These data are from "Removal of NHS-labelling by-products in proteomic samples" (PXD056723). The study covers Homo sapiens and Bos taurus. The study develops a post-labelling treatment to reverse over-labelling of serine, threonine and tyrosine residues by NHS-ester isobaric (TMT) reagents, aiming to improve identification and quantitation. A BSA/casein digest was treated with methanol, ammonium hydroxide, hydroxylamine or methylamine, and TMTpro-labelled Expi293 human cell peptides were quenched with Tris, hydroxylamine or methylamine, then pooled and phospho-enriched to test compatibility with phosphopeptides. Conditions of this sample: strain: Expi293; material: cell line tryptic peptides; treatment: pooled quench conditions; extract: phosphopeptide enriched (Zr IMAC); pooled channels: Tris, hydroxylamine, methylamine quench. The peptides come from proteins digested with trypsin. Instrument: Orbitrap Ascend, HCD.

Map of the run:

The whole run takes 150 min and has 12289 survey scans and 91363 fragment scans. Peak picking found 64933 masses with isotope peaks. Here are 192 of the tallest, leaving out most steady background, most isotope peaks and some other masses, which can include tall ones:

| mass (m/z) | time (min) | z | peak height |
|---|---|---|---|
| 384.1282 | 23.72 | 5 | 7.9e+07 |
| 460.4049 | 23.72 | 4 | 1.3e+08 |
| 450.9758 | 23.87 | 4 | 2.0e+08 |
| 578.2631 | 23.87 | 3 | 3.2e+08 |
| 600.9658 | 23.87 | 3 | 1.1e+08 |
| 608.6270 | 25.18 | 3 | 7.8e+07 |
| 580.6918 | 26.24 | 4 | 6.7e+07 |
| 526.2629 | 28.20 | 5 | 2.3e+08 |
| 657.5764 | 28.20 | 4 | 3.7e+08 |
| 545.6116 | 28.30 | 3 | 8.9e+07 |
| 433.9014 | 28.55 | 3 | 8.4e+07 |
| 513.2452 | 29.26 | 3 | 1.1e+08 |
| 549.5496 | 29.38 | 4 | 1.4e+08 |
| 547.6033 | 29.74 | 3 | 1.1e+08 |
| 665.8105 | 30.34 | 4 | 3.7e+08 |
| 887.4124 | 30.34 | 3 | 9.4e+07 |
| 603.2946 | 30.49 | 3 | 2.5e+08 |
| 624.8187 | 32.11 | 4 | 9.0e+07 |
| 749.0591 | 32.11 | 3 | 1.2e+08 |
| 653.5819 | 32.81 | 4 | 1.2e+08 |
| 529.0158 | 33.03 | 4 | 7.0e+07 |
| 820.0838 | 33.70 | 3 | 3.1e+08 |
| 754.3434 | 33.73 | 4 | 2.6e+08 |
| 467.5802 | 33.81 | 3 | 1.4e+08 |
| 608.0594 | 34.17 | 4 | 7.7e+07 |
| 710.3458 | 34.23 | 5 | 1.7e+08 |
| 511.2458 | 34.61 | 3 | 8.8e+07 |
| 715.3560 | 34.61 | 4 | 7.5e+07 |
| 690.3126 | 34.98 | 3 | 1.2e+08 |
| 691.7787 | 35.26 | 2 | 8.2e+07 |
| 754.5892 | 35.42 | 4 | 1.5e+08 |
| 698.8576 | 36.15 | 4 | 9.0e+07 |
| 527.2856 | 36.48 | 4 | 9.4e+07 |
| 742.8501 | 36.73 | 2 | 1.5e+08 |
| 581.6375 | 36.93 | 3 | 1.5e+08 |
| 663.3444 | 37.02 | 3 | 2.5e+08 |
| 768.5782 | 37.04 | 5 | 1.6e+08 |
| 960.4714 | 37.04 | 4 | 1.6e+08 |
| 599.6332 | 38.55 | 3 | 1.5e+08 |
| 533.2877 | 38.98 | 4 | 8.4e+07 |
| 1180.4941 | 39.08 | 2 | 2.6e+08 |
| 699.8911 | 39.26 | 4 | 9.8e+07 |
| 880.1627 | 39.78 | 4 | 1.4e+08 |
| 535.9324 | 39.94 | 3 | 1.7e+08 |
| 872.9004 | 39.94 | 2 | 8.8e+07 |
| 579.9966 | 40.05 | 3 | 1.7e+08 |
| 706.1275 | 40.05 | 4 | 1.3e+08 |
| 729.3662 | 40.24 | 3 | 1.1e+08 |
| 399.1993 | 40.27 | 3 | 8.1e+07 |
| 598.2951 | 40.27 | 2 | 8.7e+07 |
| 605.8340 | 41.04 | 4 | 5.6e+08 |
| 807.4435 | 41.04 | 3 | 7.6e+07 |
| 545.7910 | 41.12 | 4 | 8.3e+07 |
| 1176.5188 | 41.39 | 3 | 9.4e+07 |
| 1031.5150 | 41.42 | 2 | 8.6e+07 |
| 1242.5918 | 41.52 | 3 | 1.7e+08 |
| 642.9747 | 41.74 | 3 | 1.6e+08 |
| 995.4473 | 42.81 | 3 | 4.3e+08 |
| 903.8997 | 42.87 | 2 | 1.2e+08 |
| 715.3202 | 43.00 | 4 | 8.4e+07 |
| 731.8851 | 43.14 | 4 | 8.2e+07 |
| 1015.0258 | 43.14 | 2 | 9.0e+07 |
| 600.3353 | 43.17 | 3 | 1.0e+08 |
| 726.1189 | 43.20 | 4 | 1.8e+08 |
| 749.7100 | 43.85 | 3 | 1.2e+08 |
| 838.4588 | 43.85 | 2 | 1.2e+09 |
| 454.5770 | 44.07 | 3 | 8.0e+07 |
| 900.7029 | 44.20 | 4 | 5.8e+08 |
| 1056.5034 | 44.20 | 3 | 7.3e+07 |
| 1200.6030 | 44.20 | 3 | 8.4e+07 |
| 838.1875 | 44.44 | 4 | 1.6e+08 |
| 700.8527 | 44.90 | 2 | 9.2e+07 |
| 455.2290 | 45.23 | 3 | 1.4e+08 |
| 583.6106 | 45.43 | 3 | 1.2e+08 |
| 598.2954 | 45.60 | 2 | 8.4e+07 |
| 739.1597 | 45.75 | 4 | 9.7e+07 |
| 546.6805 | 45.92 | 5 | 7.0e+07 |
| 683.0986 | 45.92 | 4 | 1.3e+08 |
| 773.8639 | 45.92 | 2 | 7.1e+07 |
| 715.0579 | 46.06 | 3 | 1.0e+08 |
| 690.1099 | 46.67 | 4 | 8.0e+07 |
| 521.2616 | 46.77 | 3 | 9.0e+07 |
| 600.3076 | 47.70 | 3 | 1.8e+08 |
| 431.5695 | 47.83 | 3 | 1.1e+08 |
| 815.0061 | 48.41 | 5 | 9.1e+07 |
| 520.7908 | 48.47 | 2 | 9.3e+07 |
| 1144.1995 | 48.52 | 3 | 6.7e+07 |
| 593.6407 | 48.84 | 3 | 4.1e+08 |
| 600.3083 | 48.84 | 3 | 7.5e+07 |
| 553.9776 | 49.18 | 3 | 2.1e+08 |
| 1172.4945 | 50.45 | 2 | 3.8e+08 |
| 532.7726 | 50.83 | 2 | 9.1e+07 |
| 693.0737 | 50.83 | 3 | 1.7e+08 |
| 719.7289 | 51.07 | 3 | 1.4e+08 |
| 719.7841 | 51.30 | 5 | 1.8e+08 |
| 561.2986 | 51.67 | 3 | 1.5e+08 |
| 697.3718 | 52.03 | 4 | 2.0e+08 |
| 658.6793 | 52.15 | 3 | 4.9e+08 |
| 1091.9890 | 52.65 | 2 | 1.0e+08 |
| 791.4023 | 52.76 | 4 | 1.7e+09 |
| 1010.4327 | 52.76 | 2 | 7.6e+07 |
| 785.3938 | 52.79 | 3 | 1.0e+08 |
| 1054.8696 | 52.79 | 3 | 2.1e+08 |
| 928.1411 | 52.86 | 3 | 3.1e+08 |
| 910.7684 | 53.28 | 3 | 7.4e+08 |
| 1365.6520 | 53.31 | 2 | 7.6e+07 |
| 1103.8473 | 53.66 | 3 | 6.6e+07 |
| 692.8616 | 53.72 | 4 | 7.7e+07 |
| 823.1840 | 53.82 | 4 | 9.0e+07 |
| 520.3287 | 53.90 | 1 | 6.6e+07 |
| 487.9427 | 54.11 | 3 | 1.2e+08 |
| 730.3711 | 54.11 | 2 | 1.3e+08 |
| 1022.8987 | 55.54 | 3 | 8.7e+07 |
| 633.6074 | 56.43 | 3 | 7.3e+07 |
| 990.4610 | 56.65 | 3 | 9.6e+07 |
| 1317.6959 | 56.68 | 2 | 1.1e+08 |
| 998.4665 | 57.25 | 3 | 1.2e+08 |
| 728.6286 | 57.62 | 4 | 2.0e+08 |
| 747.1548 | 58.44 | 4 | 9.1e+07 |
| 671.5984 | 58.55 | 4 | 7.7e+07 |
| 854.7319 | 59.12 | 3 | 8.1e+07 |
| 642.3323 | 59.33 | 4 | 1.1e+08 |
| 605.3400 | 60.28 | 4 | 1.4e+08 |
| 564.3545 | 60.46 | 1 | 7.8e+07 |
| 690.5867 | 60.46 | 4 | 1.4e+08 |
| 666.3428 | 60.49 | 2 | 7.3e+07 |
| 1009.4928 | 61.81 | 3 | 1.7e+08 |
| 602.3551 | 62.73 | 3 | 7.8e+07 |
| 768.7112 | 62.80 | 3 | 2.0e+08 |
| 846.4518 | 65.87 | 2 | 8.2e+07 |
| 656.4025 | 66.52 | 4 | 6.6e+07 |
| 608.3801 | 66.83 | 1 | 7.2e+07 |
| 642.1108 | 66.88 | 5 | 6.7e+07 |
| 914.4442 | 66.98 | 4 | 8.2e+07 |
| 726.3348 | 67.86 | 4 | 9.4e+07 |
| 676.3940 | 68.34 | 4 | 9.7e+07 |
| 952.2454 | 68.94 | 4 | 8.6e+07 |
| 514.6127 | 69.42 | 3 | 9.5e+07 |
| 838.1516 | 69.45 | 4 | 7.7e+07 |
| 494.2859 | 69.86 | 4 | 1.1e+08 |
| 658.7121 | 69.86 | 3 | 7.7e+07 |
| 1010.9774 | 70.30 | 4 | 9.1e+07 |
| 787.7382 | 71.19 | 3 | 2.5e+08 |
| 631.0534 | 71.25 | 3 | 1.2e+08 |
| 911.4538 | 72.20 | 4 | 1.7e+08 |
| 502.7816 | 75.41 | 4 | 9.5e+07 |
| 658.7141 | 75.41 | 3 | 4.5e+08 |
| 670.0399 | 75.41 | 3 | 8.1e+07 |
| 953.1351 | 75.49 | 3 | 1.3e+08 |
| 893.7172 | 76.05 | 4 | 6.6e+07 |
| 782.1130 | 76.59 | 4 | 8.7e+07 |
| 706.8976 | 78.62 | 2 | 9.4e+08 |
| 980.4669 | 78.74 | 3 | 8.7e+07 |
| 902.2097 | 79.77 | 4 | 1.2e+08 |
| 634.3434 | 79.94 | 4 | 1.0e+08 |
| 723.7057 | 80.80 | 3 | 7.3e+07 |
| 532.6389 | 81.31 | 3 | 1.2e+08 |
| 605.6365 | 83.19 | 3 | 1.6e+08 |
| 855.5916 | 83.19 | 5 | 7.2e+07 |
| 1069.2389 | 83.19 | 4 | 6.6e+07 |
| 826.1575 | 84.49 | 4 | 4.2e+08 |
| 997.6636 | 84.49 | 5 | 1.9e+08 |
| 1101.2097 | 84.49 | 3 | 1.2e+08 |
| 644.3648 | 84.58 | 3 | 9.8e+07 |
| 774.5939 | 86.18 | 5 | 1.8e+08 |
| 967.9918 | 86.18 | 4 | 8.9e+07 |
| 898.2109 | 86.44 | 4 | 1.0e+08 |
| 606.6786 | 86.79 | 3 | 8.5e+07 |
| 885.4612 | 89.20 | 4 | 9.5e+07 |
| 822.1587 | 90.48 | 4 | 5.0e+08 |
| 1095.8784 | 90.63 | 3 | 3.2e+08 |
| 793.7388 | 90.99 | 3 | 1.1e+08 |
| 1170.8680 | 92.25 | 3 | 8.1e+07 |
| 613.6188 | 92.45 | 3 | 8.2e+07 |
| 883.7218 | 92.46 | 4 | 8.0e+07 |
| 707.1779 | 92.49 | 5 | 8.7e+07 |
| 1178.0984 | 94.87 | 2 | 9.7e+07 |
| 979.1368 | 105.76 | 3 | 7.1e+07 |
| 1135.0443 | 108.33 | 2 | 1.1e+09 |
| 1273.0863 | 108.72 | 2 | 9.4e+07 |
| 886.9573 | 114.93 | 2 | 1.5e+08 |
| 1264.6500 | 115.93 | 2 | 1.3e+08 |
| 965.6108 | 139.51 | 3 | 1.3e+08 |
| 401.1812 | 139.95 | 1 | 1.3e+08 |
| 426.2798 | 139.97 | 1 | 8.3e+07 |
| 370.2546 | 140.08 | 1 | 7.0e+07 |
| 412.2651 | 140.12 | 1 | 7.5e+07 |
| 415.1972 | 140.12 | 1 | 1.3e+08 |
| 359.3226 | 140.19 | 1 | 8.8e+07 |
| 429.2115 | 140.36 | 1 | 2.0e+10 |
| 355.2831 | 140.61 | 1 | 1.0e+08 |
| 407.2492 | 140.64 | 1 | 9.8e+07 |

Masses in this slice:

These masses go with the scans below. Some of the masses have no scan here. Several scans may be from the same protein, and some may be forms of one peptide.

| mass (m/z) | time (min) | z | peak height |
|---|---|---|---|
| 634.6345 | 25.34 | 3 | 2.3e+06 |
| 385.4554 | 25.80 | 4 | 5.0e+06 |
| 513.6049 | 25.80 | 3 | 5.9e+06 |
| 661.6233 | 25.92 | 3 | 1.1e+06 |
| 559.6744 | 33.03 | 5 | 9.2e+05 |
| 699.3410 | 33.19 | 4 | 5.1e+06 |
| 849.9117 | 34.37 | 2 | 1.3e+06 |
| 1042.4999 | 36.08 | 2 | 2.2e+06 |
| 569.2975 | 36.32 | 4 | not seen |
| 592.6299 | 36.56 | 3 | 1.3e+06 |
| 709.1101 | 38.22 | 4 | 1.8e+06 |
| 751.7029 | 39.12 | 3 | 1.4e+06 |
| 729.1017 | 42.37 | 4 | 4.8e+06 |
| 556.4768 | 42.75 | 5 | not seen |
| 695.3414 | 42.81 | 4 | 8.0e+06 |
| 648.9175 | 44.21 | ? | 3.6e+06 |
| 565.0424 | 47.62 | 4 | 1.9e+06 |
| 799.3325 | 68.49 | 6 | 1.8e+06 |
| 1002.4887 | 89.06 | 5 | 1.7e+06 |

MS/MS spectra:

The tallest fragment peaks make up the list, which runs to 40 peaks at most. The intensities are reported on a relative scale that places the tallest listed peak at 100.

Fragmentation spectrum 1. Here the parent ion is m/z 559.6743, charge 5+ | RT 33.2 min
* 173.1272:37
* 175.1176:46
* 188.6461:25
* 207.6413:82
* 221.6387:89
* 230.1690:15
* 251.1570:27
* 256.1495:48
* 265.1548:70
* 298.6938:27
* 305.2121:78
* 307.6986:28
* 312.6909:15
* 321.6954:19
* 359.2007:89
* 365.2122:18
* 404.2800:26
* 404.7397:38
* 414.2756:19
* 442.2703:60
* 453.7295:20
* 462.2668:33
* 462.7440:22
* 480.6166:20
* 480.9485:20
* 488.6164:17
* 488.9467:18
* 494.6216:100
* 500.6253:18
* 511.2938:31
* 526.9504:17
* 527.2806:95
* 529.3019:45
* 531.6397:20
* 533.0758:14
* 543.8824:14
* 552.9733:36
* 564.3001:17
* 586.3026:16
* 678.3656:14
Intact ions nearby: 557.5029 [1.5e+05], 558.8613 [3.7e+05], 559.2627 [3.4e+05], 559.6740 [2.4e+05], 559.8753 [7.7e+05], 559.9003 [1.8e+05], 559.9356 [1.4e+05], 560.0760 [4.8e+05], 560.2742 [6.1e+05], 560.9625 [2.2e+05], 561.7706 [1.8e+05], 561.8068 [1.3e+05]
Best hit: [+304.2071]-HSLSGSS[+79.9663]PGM[+15.9949]K[+304.2071]DIPRT[+79.9663]PSR
How sure: possible, 55%
Lower-ranked matches: [+304.2071]-HSLSGS[+79.9663]SPGM[+15.9949]K[+304.2071]DIPRT[+79.9663]PSR (unlikely, 20%); [+304.2071]-HSLS[+79.9663]GSSPGM[+15.9949]K[+304.2071]DIPRT[+79.9663]PSR (unlikely, 10%)
Positional isomers that this scan does not fully resolve.
Source protein: Serine/arginine repetitive matrix protein 2 (SRRM2, Q9UQ35)
Peak labels under the best match:
- y3, 359.2007
- b1 2+, 221.6387
- intact tag, 305.2121
- b2 2+, 265.1548
- b1, 442.2703
- b2-H2O 2+, 256.1495
- y1, 175.1176
- b2, 529.3019
- y7-H3PO4 2+, 404.7397
- b2-H2O, 511.2938
- y7 2+, 453.7295
- b3 2+, 321.6954
- a1, 414.2756
- b4 2+, 365.2122
- b3-H2O 2+, 312.6909

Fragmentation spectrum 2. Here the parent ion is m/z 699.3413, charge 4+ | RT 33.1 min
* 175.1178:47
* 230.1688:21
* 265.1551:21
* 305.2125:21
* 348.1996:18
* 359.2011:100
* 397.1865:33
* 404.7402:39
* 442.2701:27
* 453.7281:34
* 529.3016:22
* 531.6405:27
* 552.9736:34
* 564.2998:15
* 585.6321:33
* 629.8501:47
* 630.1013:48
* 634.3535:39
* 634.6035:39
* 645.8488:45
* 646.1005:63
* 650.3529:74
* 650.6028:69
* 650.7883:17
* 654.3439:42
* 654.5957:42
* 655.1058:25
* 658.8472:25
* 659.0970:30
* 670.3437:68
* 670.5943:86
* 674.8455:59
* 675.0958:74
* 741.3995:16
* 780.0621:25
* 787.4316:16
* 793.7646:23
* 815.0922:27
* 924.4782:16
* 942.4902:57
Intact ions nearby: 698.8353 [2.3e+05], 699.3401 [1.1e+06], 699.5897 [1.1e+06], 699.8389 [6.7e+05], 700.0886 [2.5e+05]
Best hit: [+304.2071]-HSLSGSS[+79.9663]PGM[+15.9949]K[+304.2071]DIPRT[+79.9663]PSR
How sure: possible, 45%
Lower-ranked matches: [+304.2071]-HSLS[+79.9663]GSSPGM[+15.9949]K[+304.2071]DIPRT[+79.9663]PSR (unlikely, 25%); [+304.2071]-HSLSGS[+79.9663]SPGM[+15.9949]K[+304.2071]DIPRT[+79.9663]PSR (unlikely, 15%)
Positional isomers that this scan does not fully resolve.
Source protein: Serine/arginine repetitive matrix protein 2 (SRRM2, Q9UQ35)
Peak labels under the best match:
- y3, 359.2011
- precursor-H3PO4 4+ isotope, 675.0958
- precursor-H3PO4 4+, 674.8455
- b7-H3PO4, 942.4902
- y1, 175.1178
- y7-H3PO4 2+, 404.7402
- y7 2+, 453.7281
- y6 2+, 397.1865
- y12 3+, 585.6321
- b1, 442.2701
- b2, 529.3016
- b2 2+, 265.1551
- intact tag, 305.2125
- y6-H3PO4 2+, 348.1996

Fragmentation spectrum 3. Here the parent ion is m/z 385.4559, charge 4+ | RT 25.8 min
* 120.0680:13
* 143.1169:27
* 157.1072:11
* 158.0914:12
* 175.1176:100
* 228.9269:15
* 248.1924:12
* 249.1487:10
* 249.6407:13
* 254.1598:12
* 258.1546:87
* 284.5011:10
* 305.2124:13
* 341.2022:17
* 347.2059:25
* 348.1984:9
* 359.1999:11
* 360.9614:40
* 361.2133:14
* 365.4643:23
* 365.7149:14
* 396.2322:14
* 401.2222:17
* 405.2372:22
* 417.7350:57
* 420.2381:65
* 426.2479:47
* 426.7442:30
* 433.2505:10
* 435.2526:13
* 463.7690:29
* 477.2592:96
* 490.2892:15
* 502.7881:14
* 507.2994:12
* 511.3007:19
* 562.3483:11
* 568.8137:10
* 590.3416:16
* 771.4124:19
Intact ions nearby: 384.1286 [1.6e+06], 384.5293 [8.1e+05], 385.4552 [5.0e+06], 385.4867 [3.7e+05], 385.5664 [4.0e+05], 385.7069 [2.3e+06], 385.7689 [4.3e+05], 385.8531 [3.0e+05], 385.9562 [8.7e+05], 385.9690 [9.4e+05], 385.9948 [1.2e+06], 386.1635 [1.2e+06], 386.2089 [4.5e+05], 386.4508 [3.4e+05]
Best hit: [+304.2071]-DGLPRT[+79.9663]PSRR
How sure: probable, 90%
Lower-ranked matches: [+304.2071]-DGLPRTPS[+79.9663]RR (unlikely, 5%)
Positional isomers that this scan does not fully resolve.
Source protein: Serine/arginine repetitive matrix protein 2 (SRRM2, Q9UQ35)
Peak labels under the best match:
- y1, 175.1176
- b2, 477.2592
- y4 2+, 258.1546
- b1, 420.2381
- y7-H3PO4 2+, 426.2479
- precursor-H3PO4 4+, 360.9614
- b6-H3PO4 2+, 463.7690
- y9-H3PO4 2+, 511.3007
- y3-NH3, 401.2222
- b3, 590.3416
- precursor-H3PO4 4+ isotope, 361.2133
- y4-NH3 2+, 249.6407
- intact tag, 305.2124
- int(PR), 254.1598
- y1-NH3, 158.0914
- a3, 562.3483
- y1-H2O, 157.1072
- y4-H2O 2+, 249.1487

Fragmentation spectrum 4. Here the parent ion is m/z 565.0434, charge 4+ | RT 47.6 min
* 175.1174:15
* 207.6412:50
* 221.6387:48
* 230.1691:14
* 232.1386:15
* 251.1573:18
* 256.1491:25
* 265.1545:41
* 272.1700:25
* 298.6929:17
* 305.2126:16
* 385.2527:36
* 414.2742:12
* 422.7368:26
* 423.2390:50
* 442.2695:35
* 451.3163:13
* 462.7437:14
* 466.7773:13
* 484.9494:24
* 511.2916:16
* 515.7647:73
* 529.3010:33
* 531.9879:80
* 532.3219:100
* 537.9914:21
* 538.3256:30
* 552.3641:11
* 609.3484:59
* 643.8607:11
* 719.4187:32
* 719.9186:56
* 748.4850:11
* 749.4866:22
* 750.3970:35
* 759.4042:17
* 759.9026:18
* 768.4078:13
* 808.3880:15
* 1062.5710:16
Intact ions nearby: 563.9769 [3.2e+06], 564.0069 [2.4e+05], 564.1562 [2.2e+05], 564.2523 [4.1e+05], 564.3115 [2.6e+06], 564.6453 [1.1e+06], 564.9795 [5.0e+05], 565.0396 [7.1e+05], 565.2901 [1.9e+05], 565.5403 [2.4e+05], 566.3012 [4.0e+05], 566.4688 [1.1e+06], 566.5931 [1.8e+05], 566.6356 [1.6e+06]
Best hit: [+304.2071]-HSLSGSS[+79.9663]PGMK[+304.2071]DIPR
How sure: probable, 85%
Lower-ranked matches: [+304.2071]-HSLSGS[+79.9663]SPGMK[+304.2071]DIPR (unlikely, 5%); [+304.2071]-HSLS[+79.9663]GSSPGMK[+304.2071]DIPR (unlikely, 5%)
Positional isomers that this scan does not fully resolve.
Source protein: Serine/arginine repetitive matrix protein 2 (SRRM2, Q9UQ35)
Peak labels under the best match:
- y8 2+, 609.3484
- b1 2+, 221.6387
- b2 2+, 265.1545
- y3, 385.2527
- b1, 442.2695
- b2, 529.3010
- y2, 272.1700
- b2-H2O 2+, 256.1491
- y12-H3PO4 2+ isotope, 759.9026
- y12-H3PO4 2+, 759.4042
- b2-H2O, 511.2916
- intact tag, 305.2126
- y12 2+, 808.3880
- y1, 175.1174
- a1, 414.2742
- y9-H3PO4 2+, 643.8607

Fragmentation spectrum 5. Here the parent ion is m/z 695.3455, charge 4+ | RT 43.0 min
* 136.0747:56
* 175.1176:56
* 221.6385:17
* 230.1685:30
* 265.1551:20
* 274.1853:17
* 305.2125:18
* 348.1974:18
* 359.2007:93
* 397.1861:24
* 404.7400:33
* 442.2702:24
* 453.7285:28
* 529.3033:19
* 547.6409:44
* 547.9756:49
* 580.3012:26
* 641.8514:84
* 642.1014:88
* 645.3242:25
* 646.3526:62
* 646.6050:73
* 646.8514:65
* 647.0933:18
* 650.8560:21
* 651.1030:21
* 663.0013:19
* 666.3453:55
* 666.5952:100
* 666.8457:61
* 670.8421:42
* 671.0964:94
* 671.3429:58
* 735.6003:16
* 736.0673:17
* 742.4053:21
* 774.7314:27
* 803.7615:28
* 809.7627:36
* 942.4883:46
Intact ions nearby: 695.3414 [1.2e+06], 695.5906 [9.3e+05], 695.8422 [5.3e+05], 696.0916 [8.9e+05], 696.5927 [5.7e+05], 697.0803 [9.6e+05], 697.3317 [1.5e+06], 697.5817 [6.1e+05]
Best hit: [+304.2071]-HSLSGSS[+79.9663]PGMK[+304.2071]DIPRT[+79.9663]PSR
How sure: possible, 45%
Lower-ranked matches: [+304.2071]-HSLS[+79.9663]GSSPGMK[+304.2071]DIPRT[+79.9663]PSR (unlikely, 25%); [+304.2071]-HSLSGS[+79.9663]SPGMK[+304.2071]DIPRT[+79.9663]PSR (unlikely, 15%)
Positional isomers that this scan does not fully resolve.
Source protein: Serine/arginine repetitive matrix protein 2 (SRRM2, Q9UQ35)
Peak labels under the best match:
- precursor-H3PO4 4+ isotope, 671.0964
- y3, 359.2007
- precursor-H3PO4 4+ 2nd isotope, 671.3429
- y1, 175.1176
- b7-H3PO4, 942.4883
- precursor-H3PO4 4+, 670.8421
- y7-H3PO4 2+, 404.7400
- y7 2+, 453.7285
- y12 3+, 580.3012
- y6 2+, 397.1861
- b1, 442.2702
- b2 2+, 265.1551
- b2, 529.3033
- y6-H3PO4 2+, 348.1974
- intact tag, 305.2125
- b1 2+, 221.6385

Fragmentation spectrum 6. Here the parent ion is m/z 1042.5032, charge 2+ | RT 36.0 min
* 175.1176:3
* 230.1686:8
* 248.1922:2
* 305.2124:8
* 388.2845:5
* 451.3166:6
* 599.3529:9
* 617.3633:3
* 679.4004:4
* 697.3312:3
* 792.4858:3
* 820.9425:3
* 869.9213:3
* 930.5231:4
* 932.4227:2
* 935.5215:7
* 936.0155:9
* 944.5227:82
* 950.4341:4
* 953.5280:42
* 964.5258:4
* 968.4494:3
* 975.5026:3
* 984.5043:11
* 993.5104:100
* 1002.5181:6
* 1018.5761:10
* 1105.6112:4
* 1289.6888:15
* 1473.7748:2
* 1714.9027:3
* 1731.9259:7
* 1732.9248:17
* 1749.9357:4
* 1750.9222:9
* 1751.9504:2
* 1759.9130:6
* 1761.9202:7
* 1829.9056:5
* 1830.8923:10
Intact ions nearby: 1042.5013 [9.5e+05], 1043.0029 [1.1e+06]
Best hit: [+304.2071]-S[+79.9663]RS[+79.9663]PSSPELNNK[+304.2071]
How sure: likely, 75%
Lower-ranked matches: [+304.2071]-S[+79.9663]RSPS[+79.9663]SPELNNK[+304.2071] (unlikely, 10%); [+304.2071]-SRS[+79.9663]PS[+79.9663]SPELNNK[+304.2071] (unlikely, 10%)
Positional isomers that this scan does not fully resolve.
Source protein: Serine/arginine repetitive matrix protein 2 (SRRM2, Q9UQ35)
Peak labels under the best match:
- precursor-H3PO4 2+, 993.5104
- y9, 1289.6888
- y6, 1018.5761
- intact tag, 305.2124
- y1, 451.3166
- y7, 1105.6112
- y3, 679.4004
- y4, 792.4858
- b3-H3PO4, 697.3312
- b6-H3PO4, 968.4494

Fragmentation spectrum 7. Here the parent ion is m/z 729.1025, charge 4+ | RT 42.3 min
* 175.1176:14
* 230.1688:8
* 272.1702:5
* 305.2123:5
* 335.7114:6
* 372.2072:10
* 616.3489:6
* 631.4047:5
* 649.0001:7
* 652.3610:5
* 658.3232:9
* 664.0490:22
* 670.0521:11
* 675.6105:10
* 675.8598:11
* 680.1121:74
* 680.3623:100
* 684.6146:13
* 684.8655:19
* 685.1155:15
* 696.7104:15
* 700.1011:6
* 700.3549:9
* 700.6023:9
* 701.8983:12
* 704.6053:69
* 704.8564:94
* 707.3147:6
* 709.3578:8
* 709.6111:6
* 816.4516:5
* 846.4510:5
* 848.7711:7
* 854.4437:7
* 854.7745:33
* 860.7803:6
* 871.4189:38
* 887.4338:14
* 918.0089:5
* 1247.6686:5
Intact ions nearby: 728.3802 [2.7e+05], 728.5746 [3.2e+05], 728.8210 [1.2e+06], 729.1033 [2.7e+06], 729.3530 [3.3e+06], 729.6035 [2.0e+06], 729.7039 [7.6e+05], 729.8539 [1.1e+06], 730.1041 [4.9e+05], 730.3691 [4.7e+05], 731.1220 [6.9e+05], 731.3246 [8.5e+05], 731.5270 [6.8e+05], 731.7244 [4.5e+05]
Best hit: [+304.2071]-S[+79.9663]RSGSS[+79.9663]QELDVK[+304.2071]PSASPQER
How sure: unlikely, 10%
Lower-ranked matches: [+304.2071]-S[+79.9663]RSGS[+79.9663]SQELDVK[+304.2071]PSASPQER (unlikely, 10%); [+304.2071]-SRSGS[+79.9663]S[+79.9663]QELDVK[+304.2071]PSASPQER (unlikely, 10%); [+304.2071]-S[+79.9663]RS[+79.9663]GSSQELDVK[+304.2071]PSASPQER (unlikely, 10%)
Positional isomers that this scan does not fully resolve.
Source protein: Serine/arginine repetitive matrix protein 2 (SRRM2, Q9UQ35), if the peptide is right
Peak labels under the best match:
- precursor-H3PO4 4+ isotope, 704.8564
- precursor-H3PO4 4+, 704.6053
- y8, 871.4189
- y1, 175.1176
- y10 2+, 701.8983
- b10-H3PO4 2+, 707.3147
- intact tag, 305.2123
- y9 2+, 652.3610

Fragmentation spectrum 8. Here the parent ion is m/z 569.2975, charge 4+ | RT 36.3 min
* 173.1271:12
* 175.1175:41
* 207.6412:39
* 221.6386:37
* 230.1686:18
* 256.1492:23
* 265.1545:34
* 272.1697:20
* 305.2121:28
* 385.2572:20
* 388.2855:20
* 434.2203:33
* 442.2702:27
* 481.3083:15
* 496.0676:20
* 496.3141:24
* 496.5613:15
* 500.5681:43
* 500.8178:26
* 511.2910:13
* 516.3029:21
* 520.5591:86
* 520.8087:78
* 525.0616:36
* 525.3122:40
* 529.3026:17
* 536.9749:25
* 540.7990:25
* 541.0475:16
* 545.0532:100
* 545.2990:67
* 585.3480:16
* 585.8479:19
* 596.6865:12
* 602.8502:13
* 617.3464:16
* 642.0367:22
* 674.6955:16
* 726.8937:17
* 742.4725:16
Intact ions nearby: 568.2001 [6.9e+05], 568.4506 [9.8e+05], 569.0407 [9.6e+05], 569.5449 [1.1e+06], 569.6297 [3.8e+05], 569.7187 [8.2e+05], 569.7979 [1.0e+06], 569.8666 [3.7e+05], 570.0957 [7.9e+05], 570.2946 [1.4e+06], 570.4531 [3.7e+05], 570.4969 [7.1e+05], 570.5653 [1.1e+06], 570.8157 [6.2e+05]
Best hit: [+304.2071]-HSLSGSS[+79.9663]PGM[+15.9949]K[+304.2071]DIPR picked at isotope +1
How sure: unlikely, 15%
Lower-ranked matches: [+304.2071]-HSLS[+79.9663]GSSPGM[+15.9949]K[+304.2071]DIPR picked at isotope +1 (unlikely, 10%); [+304.2071]-HSLSGS[+79.9663]SPGM[+15.9949]K[+304.2071]DIPR picked at isotope +1 (unlikely, 5%)
Positional isomers that this scan does not fully resolve.
Source protein: Serine/arginine repetitive matrix protein 2 (SRRM2, Q9UQ35), if the peptide is right
Peak labels under the best match:
- y1, 175.1175
- b1 2+, 221.6386
- b2 2+, 265.1545
- intact tag, 305.2121
- b1, 442.2702
- b2-H2O 2+, 256.1492
- y2, 272.1697
- y3, 385.2572
- y8-CH4SO 2+ isotope, 585.8479
- b2, 529.3026
- y8 2+, 617.3464
- y8-CH4SO 2+, 585.3480
- b2-H2O, 511.2910

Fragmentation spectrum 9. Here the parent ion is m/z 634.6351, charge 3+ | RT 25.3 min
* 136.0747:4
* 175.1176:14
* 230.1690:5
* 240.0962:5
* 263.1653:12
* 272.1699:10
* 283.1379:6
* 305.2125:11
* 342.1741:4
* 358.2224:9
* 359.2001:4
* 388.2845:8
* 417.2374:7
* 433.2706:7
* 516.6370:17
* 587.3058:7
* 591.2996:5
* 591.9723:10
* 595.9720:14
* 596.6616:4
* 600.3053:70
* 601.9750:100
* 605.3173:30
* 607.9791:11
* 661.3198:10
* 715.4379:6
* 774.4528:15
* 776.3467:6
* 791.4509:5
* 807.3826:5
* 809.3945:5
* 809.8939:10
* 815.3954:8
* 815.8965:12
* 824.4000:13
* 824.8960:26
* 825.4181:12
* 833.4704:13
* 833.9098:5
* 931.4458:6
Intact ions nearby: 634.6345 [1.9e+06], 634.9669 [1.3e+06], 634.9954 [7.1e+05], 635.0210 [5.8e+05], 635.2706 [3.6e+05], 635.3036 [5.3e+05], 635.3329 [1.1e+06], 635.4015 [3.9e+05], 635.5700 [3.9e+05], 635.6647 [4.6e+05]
Best hit: [+304.2071]-SGSS[+79.9663]PGLRDGSGTPSR
How sure: likely, 70%
Lower-ranked matches: [+304.2071]-S[+79.9663]GSSPGLRDGSGTPSR (unlikely, 10%); [+304.2071]-SGS[+79.9663]SPGLRDGSGTPSR (unlikely, 5%)
Positional isomers that this scan does not fully resolve.
Source protein: Serine/arginine repetitive matrix protein 2 (SRRM2, Q9UQ35)
Peak labels under the best match:
- precursor-H3PO4 3+, 601.9750
- y12 2+, 600.3053
- b4-H3PO4, 605.3173
- y1, 175.1176
- intact tag, 305.2125
- y7, 661.3198
- y8, 776.3467
- y12-H2O 2+, 591.2996
- y3, 359.2001
- y3-NH3, 342.1741

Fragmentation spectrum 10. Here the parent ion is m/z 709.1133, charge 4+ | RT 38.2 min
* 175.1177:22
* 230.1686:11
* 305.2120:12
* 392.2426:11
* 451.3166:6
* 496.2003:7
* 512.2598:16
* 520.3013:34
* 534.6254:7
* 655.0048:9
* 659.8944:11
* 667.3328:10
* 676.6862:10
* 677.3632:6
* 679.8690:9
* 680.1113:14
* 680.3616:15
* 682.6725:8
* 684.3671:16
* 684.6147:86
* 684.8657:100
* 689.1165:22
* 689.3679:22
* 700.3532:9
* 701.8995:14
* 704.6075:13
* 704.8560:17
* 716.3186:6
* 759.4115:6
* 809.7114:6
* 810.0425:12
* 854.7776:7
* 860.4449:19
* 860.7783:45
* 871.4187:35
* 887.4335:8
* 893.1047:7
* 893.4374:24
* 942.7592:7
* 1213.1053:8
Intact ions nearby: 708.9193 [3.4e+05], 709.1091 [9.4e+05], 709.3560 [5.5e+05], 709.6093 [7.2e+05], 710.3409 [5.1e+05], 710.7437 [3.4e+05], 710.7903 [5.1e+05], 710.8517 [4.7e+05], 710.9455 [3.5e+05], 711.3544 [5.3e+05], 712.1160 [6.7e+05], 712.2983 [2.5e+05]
Best hit: [+304.2071]-SRSGS[+79.9663]SQELDVK[+304.2071]PSASPQER
How sure: unlikely, 30%
Lower-ranked matches: [+304.2071]-SRS[+79.9663]GSSQELDVK[+304.2071]PSASPQER (unlikely, 30%); [+304.2071]-SRSGSS[+79.9663]QELDVK[+304.2071]PSASPQER (unlikely, 25%)
Positional isomers that this scan does not fully resolve.
Source protein: Serine/arginine repetitive matrix protein 2 (SRRM2, Q9UQ35)
Peak labels under the best match:
- precursor-H3PO4 4+ isotope, 684.8657
- precursor-H3PO4 4+, 684.6147
- y8, 871.4187
- y1, 175.1177
- precursor-NH3 4+, 704.8560
- y10 2+, 701.8995
- precursor-H2O 4+, 704.6075
- intact tag, 305.2120
- b1, 392.2426
- b10-H3PO4 2+, 667.3328
- b12 3+, 655.0048
- y11 2+, 759.4115
- b10 2+, 716.3186

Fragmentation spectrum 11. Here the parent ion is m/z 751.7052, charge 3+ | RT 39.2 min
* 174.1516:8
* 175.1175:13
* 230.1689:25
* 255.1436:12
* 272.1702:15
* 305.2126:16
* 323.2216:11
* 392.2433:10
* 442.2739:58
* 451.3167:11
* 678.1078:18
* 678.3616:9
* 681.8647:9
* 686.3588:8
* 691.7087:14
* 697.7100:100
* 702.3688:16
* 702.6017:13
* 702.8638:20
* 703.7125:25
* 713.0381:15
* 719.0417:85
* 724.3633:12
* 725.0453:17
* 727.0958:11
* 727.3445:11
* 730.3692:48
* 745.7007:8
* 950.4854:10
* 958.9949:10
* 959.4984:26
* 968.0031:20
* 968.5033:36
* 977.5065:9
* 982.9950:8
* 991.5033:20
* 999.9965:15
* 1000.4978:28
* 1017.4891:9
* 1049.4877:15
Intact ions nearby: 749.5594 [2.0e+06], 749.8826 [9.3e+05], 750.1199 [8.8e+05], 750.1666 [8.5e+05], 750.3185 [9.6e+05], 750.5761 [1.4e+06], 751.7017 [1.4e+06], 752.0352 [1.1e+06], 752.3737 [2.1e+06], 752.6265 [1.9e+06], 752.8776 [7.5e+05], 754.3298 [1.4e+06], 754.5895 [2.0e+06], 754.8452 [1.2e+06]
Best hit: [+304.2071]-SSSASS[+79.9663]PEM[+15.9949]K[+304.2071]DGLPR
How sure: possible, 50%
Lower-ranked matches: [+304.2071]-SS[+79.9663]SASSPEM[+15.9949]K[+304.2071]DGLPR (unlikely, 20%); [+304.2071]-SSS[+79.9663]ASSPEM[+15.9949]K[+304.2071]DGLPR (unlikely, 10%); [+304.2071]-SSSAS[+79.9663]SPEM[+15.9949]K[+304.2071]DGLPR (unlikely, 5%)
Positional isomers that this scan does not fully resolve.
Source protein: Serine/arginine repetitive matrix protein 2 (SRRM2, Q9UQ35)
Peak labels under the best match:
- precursor-H3PO4 3+, 719.0417
- y4, 442.2739
- precursor-CH4SO 3+, 730.3692
- intact tag, 305.2126
- y2, 272.1702
- y1, 175.1175
- y2-NH3, 255.1436
- b1, 392.2433
- y9 2+, 681.8647
- precursor-H2O 3+, 745.7007

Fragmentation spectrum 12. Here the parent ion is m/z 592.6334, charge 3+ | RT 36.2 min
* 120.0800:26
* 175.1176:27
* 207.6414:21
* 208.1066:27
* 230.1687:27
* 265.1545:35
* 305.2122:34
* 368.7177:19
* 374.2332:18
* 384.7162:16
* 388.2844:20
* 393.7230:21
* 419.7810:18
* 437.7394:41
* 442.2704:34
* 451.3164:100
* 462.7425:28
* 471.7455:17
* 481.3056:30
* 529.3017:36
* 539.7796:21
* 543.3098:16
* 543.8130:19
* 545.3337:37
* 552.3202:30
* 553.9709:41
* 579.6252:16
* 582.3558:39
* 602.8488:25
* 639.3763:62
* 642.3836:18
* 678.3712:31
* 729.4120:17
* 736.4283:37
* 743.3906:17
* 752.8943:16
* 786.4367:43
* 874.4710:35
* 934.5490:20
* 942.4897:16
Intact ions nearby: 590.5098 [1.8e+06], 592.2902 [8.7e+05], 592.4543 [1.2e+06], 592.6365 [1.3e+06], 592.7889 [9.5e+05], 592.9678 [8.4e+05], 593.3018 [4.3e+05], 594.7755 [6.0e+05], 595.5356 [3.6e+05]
Compared with scan 4, this peptide measures about 481.27 Da lighter. Recurring here: that scan's b1, b2 and b2 2+. Moved by the same mass, divided by the ion's charge: scan 4's y8 2+ to 368.7177 (y4 2+ here).
Best hit: [+304.2071]-HSLSGSS[+79.9663]PGMK[+304.2071]
How sure: likely, 80%
Lower-ranked matches: [+304.2071]-HSLSGS[+79.9663]SPGMK[+304.2071] (unlikely, 20%)
Positional isomers that this scan does not fully resolve.
Source protein: Serine/arginine repetitive matrix protein 2 (SRRM2, Q9UQ35)
Peak labels under the best match:
- y1, 451.3164
- y3, 639.3763
- b5, 786.4367
- y2, 582.3558
- y4, 736.4283
- b2, 529.3017
- b2 2+, 265.1545
- b1, 442.2704
- intact tag, 305.2122
- b5 2+, 393.7230
- y4 2+, 368.7177
- b3, 642.3836
- b4, 729.4120
- b7-H3PO4 2+, 471.7455
- b7-H3PO4, 942.4897
- b5-H2O 2+, 384.7162

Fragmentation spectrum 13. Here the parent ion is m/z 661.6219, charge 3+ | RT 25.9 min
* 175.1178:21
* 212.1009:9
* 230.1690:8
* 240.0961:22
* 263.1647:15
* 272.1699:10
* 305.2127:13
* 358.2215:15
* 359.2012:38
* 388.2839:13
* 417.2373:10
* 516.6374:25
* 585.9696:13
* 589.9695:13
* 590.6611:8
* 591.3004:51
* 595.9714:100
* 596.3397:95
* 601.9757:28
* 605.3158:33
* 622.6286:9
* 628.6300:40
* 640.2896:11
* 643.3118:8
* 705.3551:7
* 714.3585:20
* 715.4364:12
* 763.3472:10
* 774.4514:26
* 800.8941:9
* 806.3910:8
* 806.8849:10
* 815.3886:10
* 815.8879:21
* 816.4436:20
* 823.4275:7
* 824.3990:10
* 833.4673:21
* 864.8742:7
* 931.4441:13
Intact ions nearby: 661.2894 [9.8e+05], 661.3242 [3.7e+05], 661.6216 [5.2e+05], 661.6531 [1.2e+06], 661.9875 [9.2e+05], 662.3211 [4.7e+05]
Best hit: [+304.2071]-SGSS[+79.9663]PGLRDGSGT[+79.9663]PSR picked at isotope +1
How sure: possible, 50%
Lower-ranked matches: [+304.2071]-SGSS[+79.9663]PGLRDGS[+79.9663]GTPSR picked at isotope +1 (unlikely, 10%); [+304.2071]-S[+79.9663]GSSPGLRDGSGT[+79.9663]PSR picked at isotope +1 (unlikely, 10%)
Positional isomers that this scan does not fully resolve.
Source protein: Serine/arginine repetitive matrix protein 2 (SRRM2, Q9UQ35), if the peptide is right
Peak labels under the best match:
- y12-H3PO4 2+, 591.3004
- precursor-H3PO4 3+, 628.6300
- y3, 359.2012
- b4-H3PO4, 605.3158
- y1, 175.1178
- intact tag, 305.2127
- y12 2+, 640.2896
- b13-H3PO4 2+, 763.3472
- y7-H3PO4, 643.3118

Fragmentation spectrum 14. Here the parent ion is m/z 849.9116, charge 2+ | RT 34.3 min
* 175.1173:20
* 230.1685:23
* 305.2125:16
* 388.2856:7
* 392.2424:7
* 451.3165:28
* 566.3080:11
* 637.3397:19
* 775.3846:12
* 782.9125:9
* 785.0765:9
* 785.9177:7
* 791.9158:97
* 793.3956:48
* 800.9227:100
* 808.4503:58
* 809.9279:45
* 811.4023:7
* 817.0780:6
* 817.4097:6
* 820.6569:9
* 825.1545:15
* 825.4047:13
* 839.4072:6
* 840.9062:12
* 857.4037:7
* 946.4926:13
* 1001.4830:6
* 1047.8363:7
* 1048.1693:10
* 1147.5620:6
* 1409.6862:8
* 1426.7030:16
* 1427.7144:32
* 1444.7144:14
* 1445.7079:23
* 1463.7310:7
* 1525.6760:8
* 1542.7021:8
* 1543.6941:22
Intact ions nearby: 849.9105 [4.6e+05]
Best hit: [+304.2071]-SSSASS[+79.9663]PEMK[+304.2071]
How sure: likely, 80%
Lower-ranked matches: [+304.2071]-SSSAS[+79.9663]SPEMK[+304.2071] (unlikely, 20%)
Positional isomers that this scan does not fully resolve.
Source protein: Serine/arginine repetitive matrix protein 2 (SRRM2, Q9UQ35)
Peak labels under the best match:
- precursor-H3PO4 2+, 800.9227
- y4, 808.4503
- b6-H3PO4, 793.3956
- y1, 451.3165
- b4, 637.3397
- intact tag, 305.2125
- precursor-H2O 2+, 840.9062
- b3, 566.3080
- b1, 392.2424

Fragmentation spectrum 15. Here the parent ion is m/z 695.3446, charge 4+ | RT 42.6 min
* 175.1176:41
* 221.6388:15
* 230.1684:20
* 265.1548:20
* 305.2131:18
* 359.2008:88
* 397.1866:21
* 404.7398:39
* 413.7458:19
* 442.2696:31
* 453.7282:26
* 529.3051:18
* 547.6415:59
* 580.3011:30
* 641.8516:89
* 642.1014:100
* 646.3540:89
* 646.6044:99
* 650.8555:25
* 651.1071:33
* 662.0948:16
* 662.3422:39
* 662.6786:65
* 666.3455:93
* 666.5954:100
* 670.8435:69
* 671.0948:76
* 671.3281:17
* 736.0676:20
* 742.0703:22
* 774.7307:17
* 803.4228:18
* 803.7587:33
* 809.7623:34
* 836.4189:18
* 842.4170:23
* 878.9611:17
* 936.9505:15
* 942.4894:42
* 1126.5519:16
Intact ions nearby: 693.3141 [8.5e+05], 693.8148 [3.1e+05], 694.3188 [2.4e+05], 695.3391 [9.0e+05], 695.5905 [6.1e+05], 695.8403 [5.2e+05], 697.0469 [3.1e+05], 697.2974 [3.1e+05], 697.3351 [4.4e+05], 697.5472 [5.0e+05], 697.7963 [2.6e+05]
Best hit: [+304.2071]-HSLSGSS[+79.9663]PGMK[+304.2071]DIPRT[+79.9663]PSR
How sure: possible, 45%
Lower-ranked matches: [+304.2071]-HSLS[+79.9663]GSSPGMK[+304.2071]DIPRT[+79.9663]PSR (unlikely, 25%); [+304.2071]-HSLSGS[+79.9663]SPGMK[+304.2071]DIPRT[+79.9663]PSR (unlikely, 15%)
Positional isomers that this scan does not fully resolve.
Source protein: Serine/arginine repetitive matrix protein 2 (SRRM2, Q9UQ35)
Peak labels under the best match:
- y3, 359.2008
- precursor-H3PO4 4+ isotope, 671.0948
- precursor-H3PO4 4+, 670.8435
- b7-H3PO4, 942.4894
- y1, 175.1176
- y7-H3PO4 2+, 404.7398
- b1, 442.2696
- y12 3+, 580.3011
- y7 2+, 453.7282
- y6 2+, 397.1866
- b2 2+, 265.1548
- b2, 529.3051
- intact tag, 305.2131
- b12 2+, 936.9505
- b1 2+, 221.6388

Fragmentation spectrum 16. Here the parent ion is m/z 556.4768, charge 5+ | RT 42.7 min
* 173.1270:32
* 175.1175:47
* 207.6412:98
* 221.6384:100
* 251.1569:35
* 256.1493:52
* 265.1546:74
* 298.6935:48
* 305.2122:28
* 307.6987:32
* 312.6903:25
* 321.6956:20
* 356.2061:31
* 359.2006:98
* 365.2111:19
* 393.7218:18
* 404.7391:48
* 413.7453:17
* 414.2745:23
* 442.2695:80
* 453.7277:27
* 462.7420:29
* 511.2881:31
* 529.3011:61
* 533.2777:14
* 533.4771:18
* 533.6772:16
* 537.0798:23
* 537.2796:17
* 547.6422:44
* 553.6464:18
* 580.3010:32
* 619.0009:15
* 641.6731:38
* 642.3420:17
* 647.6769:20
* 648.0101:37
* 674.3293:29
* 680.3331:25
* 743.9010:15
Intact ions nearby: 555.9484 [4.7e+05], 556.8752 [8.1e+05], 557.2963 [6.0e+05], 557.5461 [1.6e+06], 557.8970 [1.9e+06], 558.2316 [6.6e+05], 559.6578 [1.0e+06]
Compared with scan 4, this peptide measures about 521.20 Da heavier. Shared peaks include that scan's b1, b1 2+, b2, b2 2+ and y1.
Best hit: [+304.2071]-HSLSGSS[+79.9663]PGMK[+304.2071]DIPRT[+79.9663]PSR
How sure: possible, 55%
Lower-ranked matches: [+304.2071]-HSLSGS[+79.9663]SPGMK[+304.2071]DIPRT[+79.9663]PSR (unlikely, 20%); [+304.2071]-HSLS[+79.9663]GSSPGMK[+304.2071]DIPRT[+79.9663]PSR (unlikely, 10%)
Positional isomers that this scan does not fully resolve.
Source protein: Serine/arginine repetitive matrix protein 2 (SRRM2, Q9UQ35)
Peak labels under the best match:
- b1 2+, 221.6384
- y3, 359.2006
- b1, 442.2695
- b2 2+, 265.1546
- b2, 529.3011
- b2-H2O 2+, 256.1493
- y7-H3PO4 2+, 404.7391
- y1, 175.1175
- y12 3+, 580.3010
- b2-H2O, 511.2881
- b4-H2O 2+, 356.2061
- intact tag, 305.2122
- y7 2+, 453.7277
- b3-H2O 2+, 312.6903
- a1, 414.2745
- b3 2+, 321.6956
- b4 2+, 365.2111
- b5 2+, 393.7218

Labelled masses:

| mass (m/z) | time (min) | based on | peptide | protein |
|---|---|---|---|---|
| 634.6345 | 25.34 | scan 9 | [+304.2071]-SGSS[+79.9663]PGLRDGSGTPSR (site uncertain) | SRRM2 |
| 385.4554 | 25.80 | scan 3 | [+304.2071]-DGLPRT[+79.9663]PSRR (site uncertain) | SRRM2 |
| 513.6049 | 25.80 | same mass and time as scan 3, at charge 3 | [+304.2071]-DGLPRT[+79.9663]PSRR (site uncertain) | SRRM2 |
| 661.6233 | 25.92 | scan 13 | [+304.2071]-SGSS[+79.9663]PGLRDGSGT[+79.9663]PSR picked at isotope +1 (uncertain) | SRRM2, if the peptide is right |
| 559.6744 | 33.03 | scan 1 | [+304.2071]-HSLSGSS[+79.9663]PGM[+15.9949]K[+304.2071]DIPRT[+79.9663]PSR (site uncertain) | SRRM2 |
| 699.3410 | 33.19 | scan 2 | [+304.2071]-HSLSGSS[+79.9663]PGM[+15.9949]K[+304.2071]DIPRT[+79.9663]PSR (site uncertain) | SRRM2 |
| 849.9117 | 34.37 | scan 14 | [+304.2071]-SSSASS[+79.9663]PEMK[+304.2071] (site uncertain) | SRRM2 |
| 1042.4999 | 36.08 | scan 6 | [+304.2071]-S[+79.9663]RS[+79.9663]PSSPELNNK[+304.2071] (site uncertain) | SRRM2 |
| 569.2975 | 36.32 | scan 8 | [+304.2071]-HSLSGSS[+79.9663]PGM[+15.9949]K[+304.2071]DIPR picked at isotope +1 (only a guess) | SRRM2, if the peptide is right |
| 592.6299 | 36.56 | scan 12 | [+304.2071]-HSLSGSS[+79.9663]PGMK[+304.2071] (site uncertain) | SRRM2 |
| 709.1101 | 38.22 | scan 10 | [+304.2071]-SRSGS[+79.9663]SQELDVK[+304.2071]PSASPQER (site uncertain) | SRRM2 |
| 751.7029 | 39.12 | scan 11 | [+304.2071]-SSSASS[+79.9663]PEM[+15.9949]K[+304.2071]DGLPR (site uncertain) | SRRM2 |
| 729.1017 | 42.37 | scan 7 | [+304.2071]-S[+79.9663]RSGSS[+79.9663]QELDVK[+304.2071]PSASPQER (only a guess) | SRRM2, if the peptide is right |
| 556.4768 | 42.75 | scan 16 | [+304.2071]-HSLSGSS[+79.9663]PGMK[+304.2071]DIPRT[+79.9663]PSR (site uncertain) | SRRM2 |
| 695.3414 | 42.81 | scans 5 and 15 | [+304.2071]-HSLSGSS[+79.9663]PGMK[+304.2071]DIPRT[+79.9663]PSR (site uncertain) | SRRM2 |
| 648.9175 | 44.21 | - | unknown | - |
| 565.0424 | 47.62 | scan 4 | [+304.2071]-HSLSGSS[+79.9663]PGMK[+304.2071]DIPR (site uncertain) | SRRM2 |
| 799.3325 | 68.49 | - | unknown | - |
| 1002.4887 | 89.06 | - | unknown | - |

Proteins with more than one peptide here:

- Scans 1, 2, 3, 4, 5, 6, 9, 10, 11, 12, 14, 15 and 16: 9 peptides of Serine/arginine repetitive matrix protein 2 (SRRM2, Q9UQ35). These scans cover residues 1419-1438, 1441-1475, 1497-1508 and 1537-1556 of its 2752 residues. Scans 7, 8 and 13 may belong here too.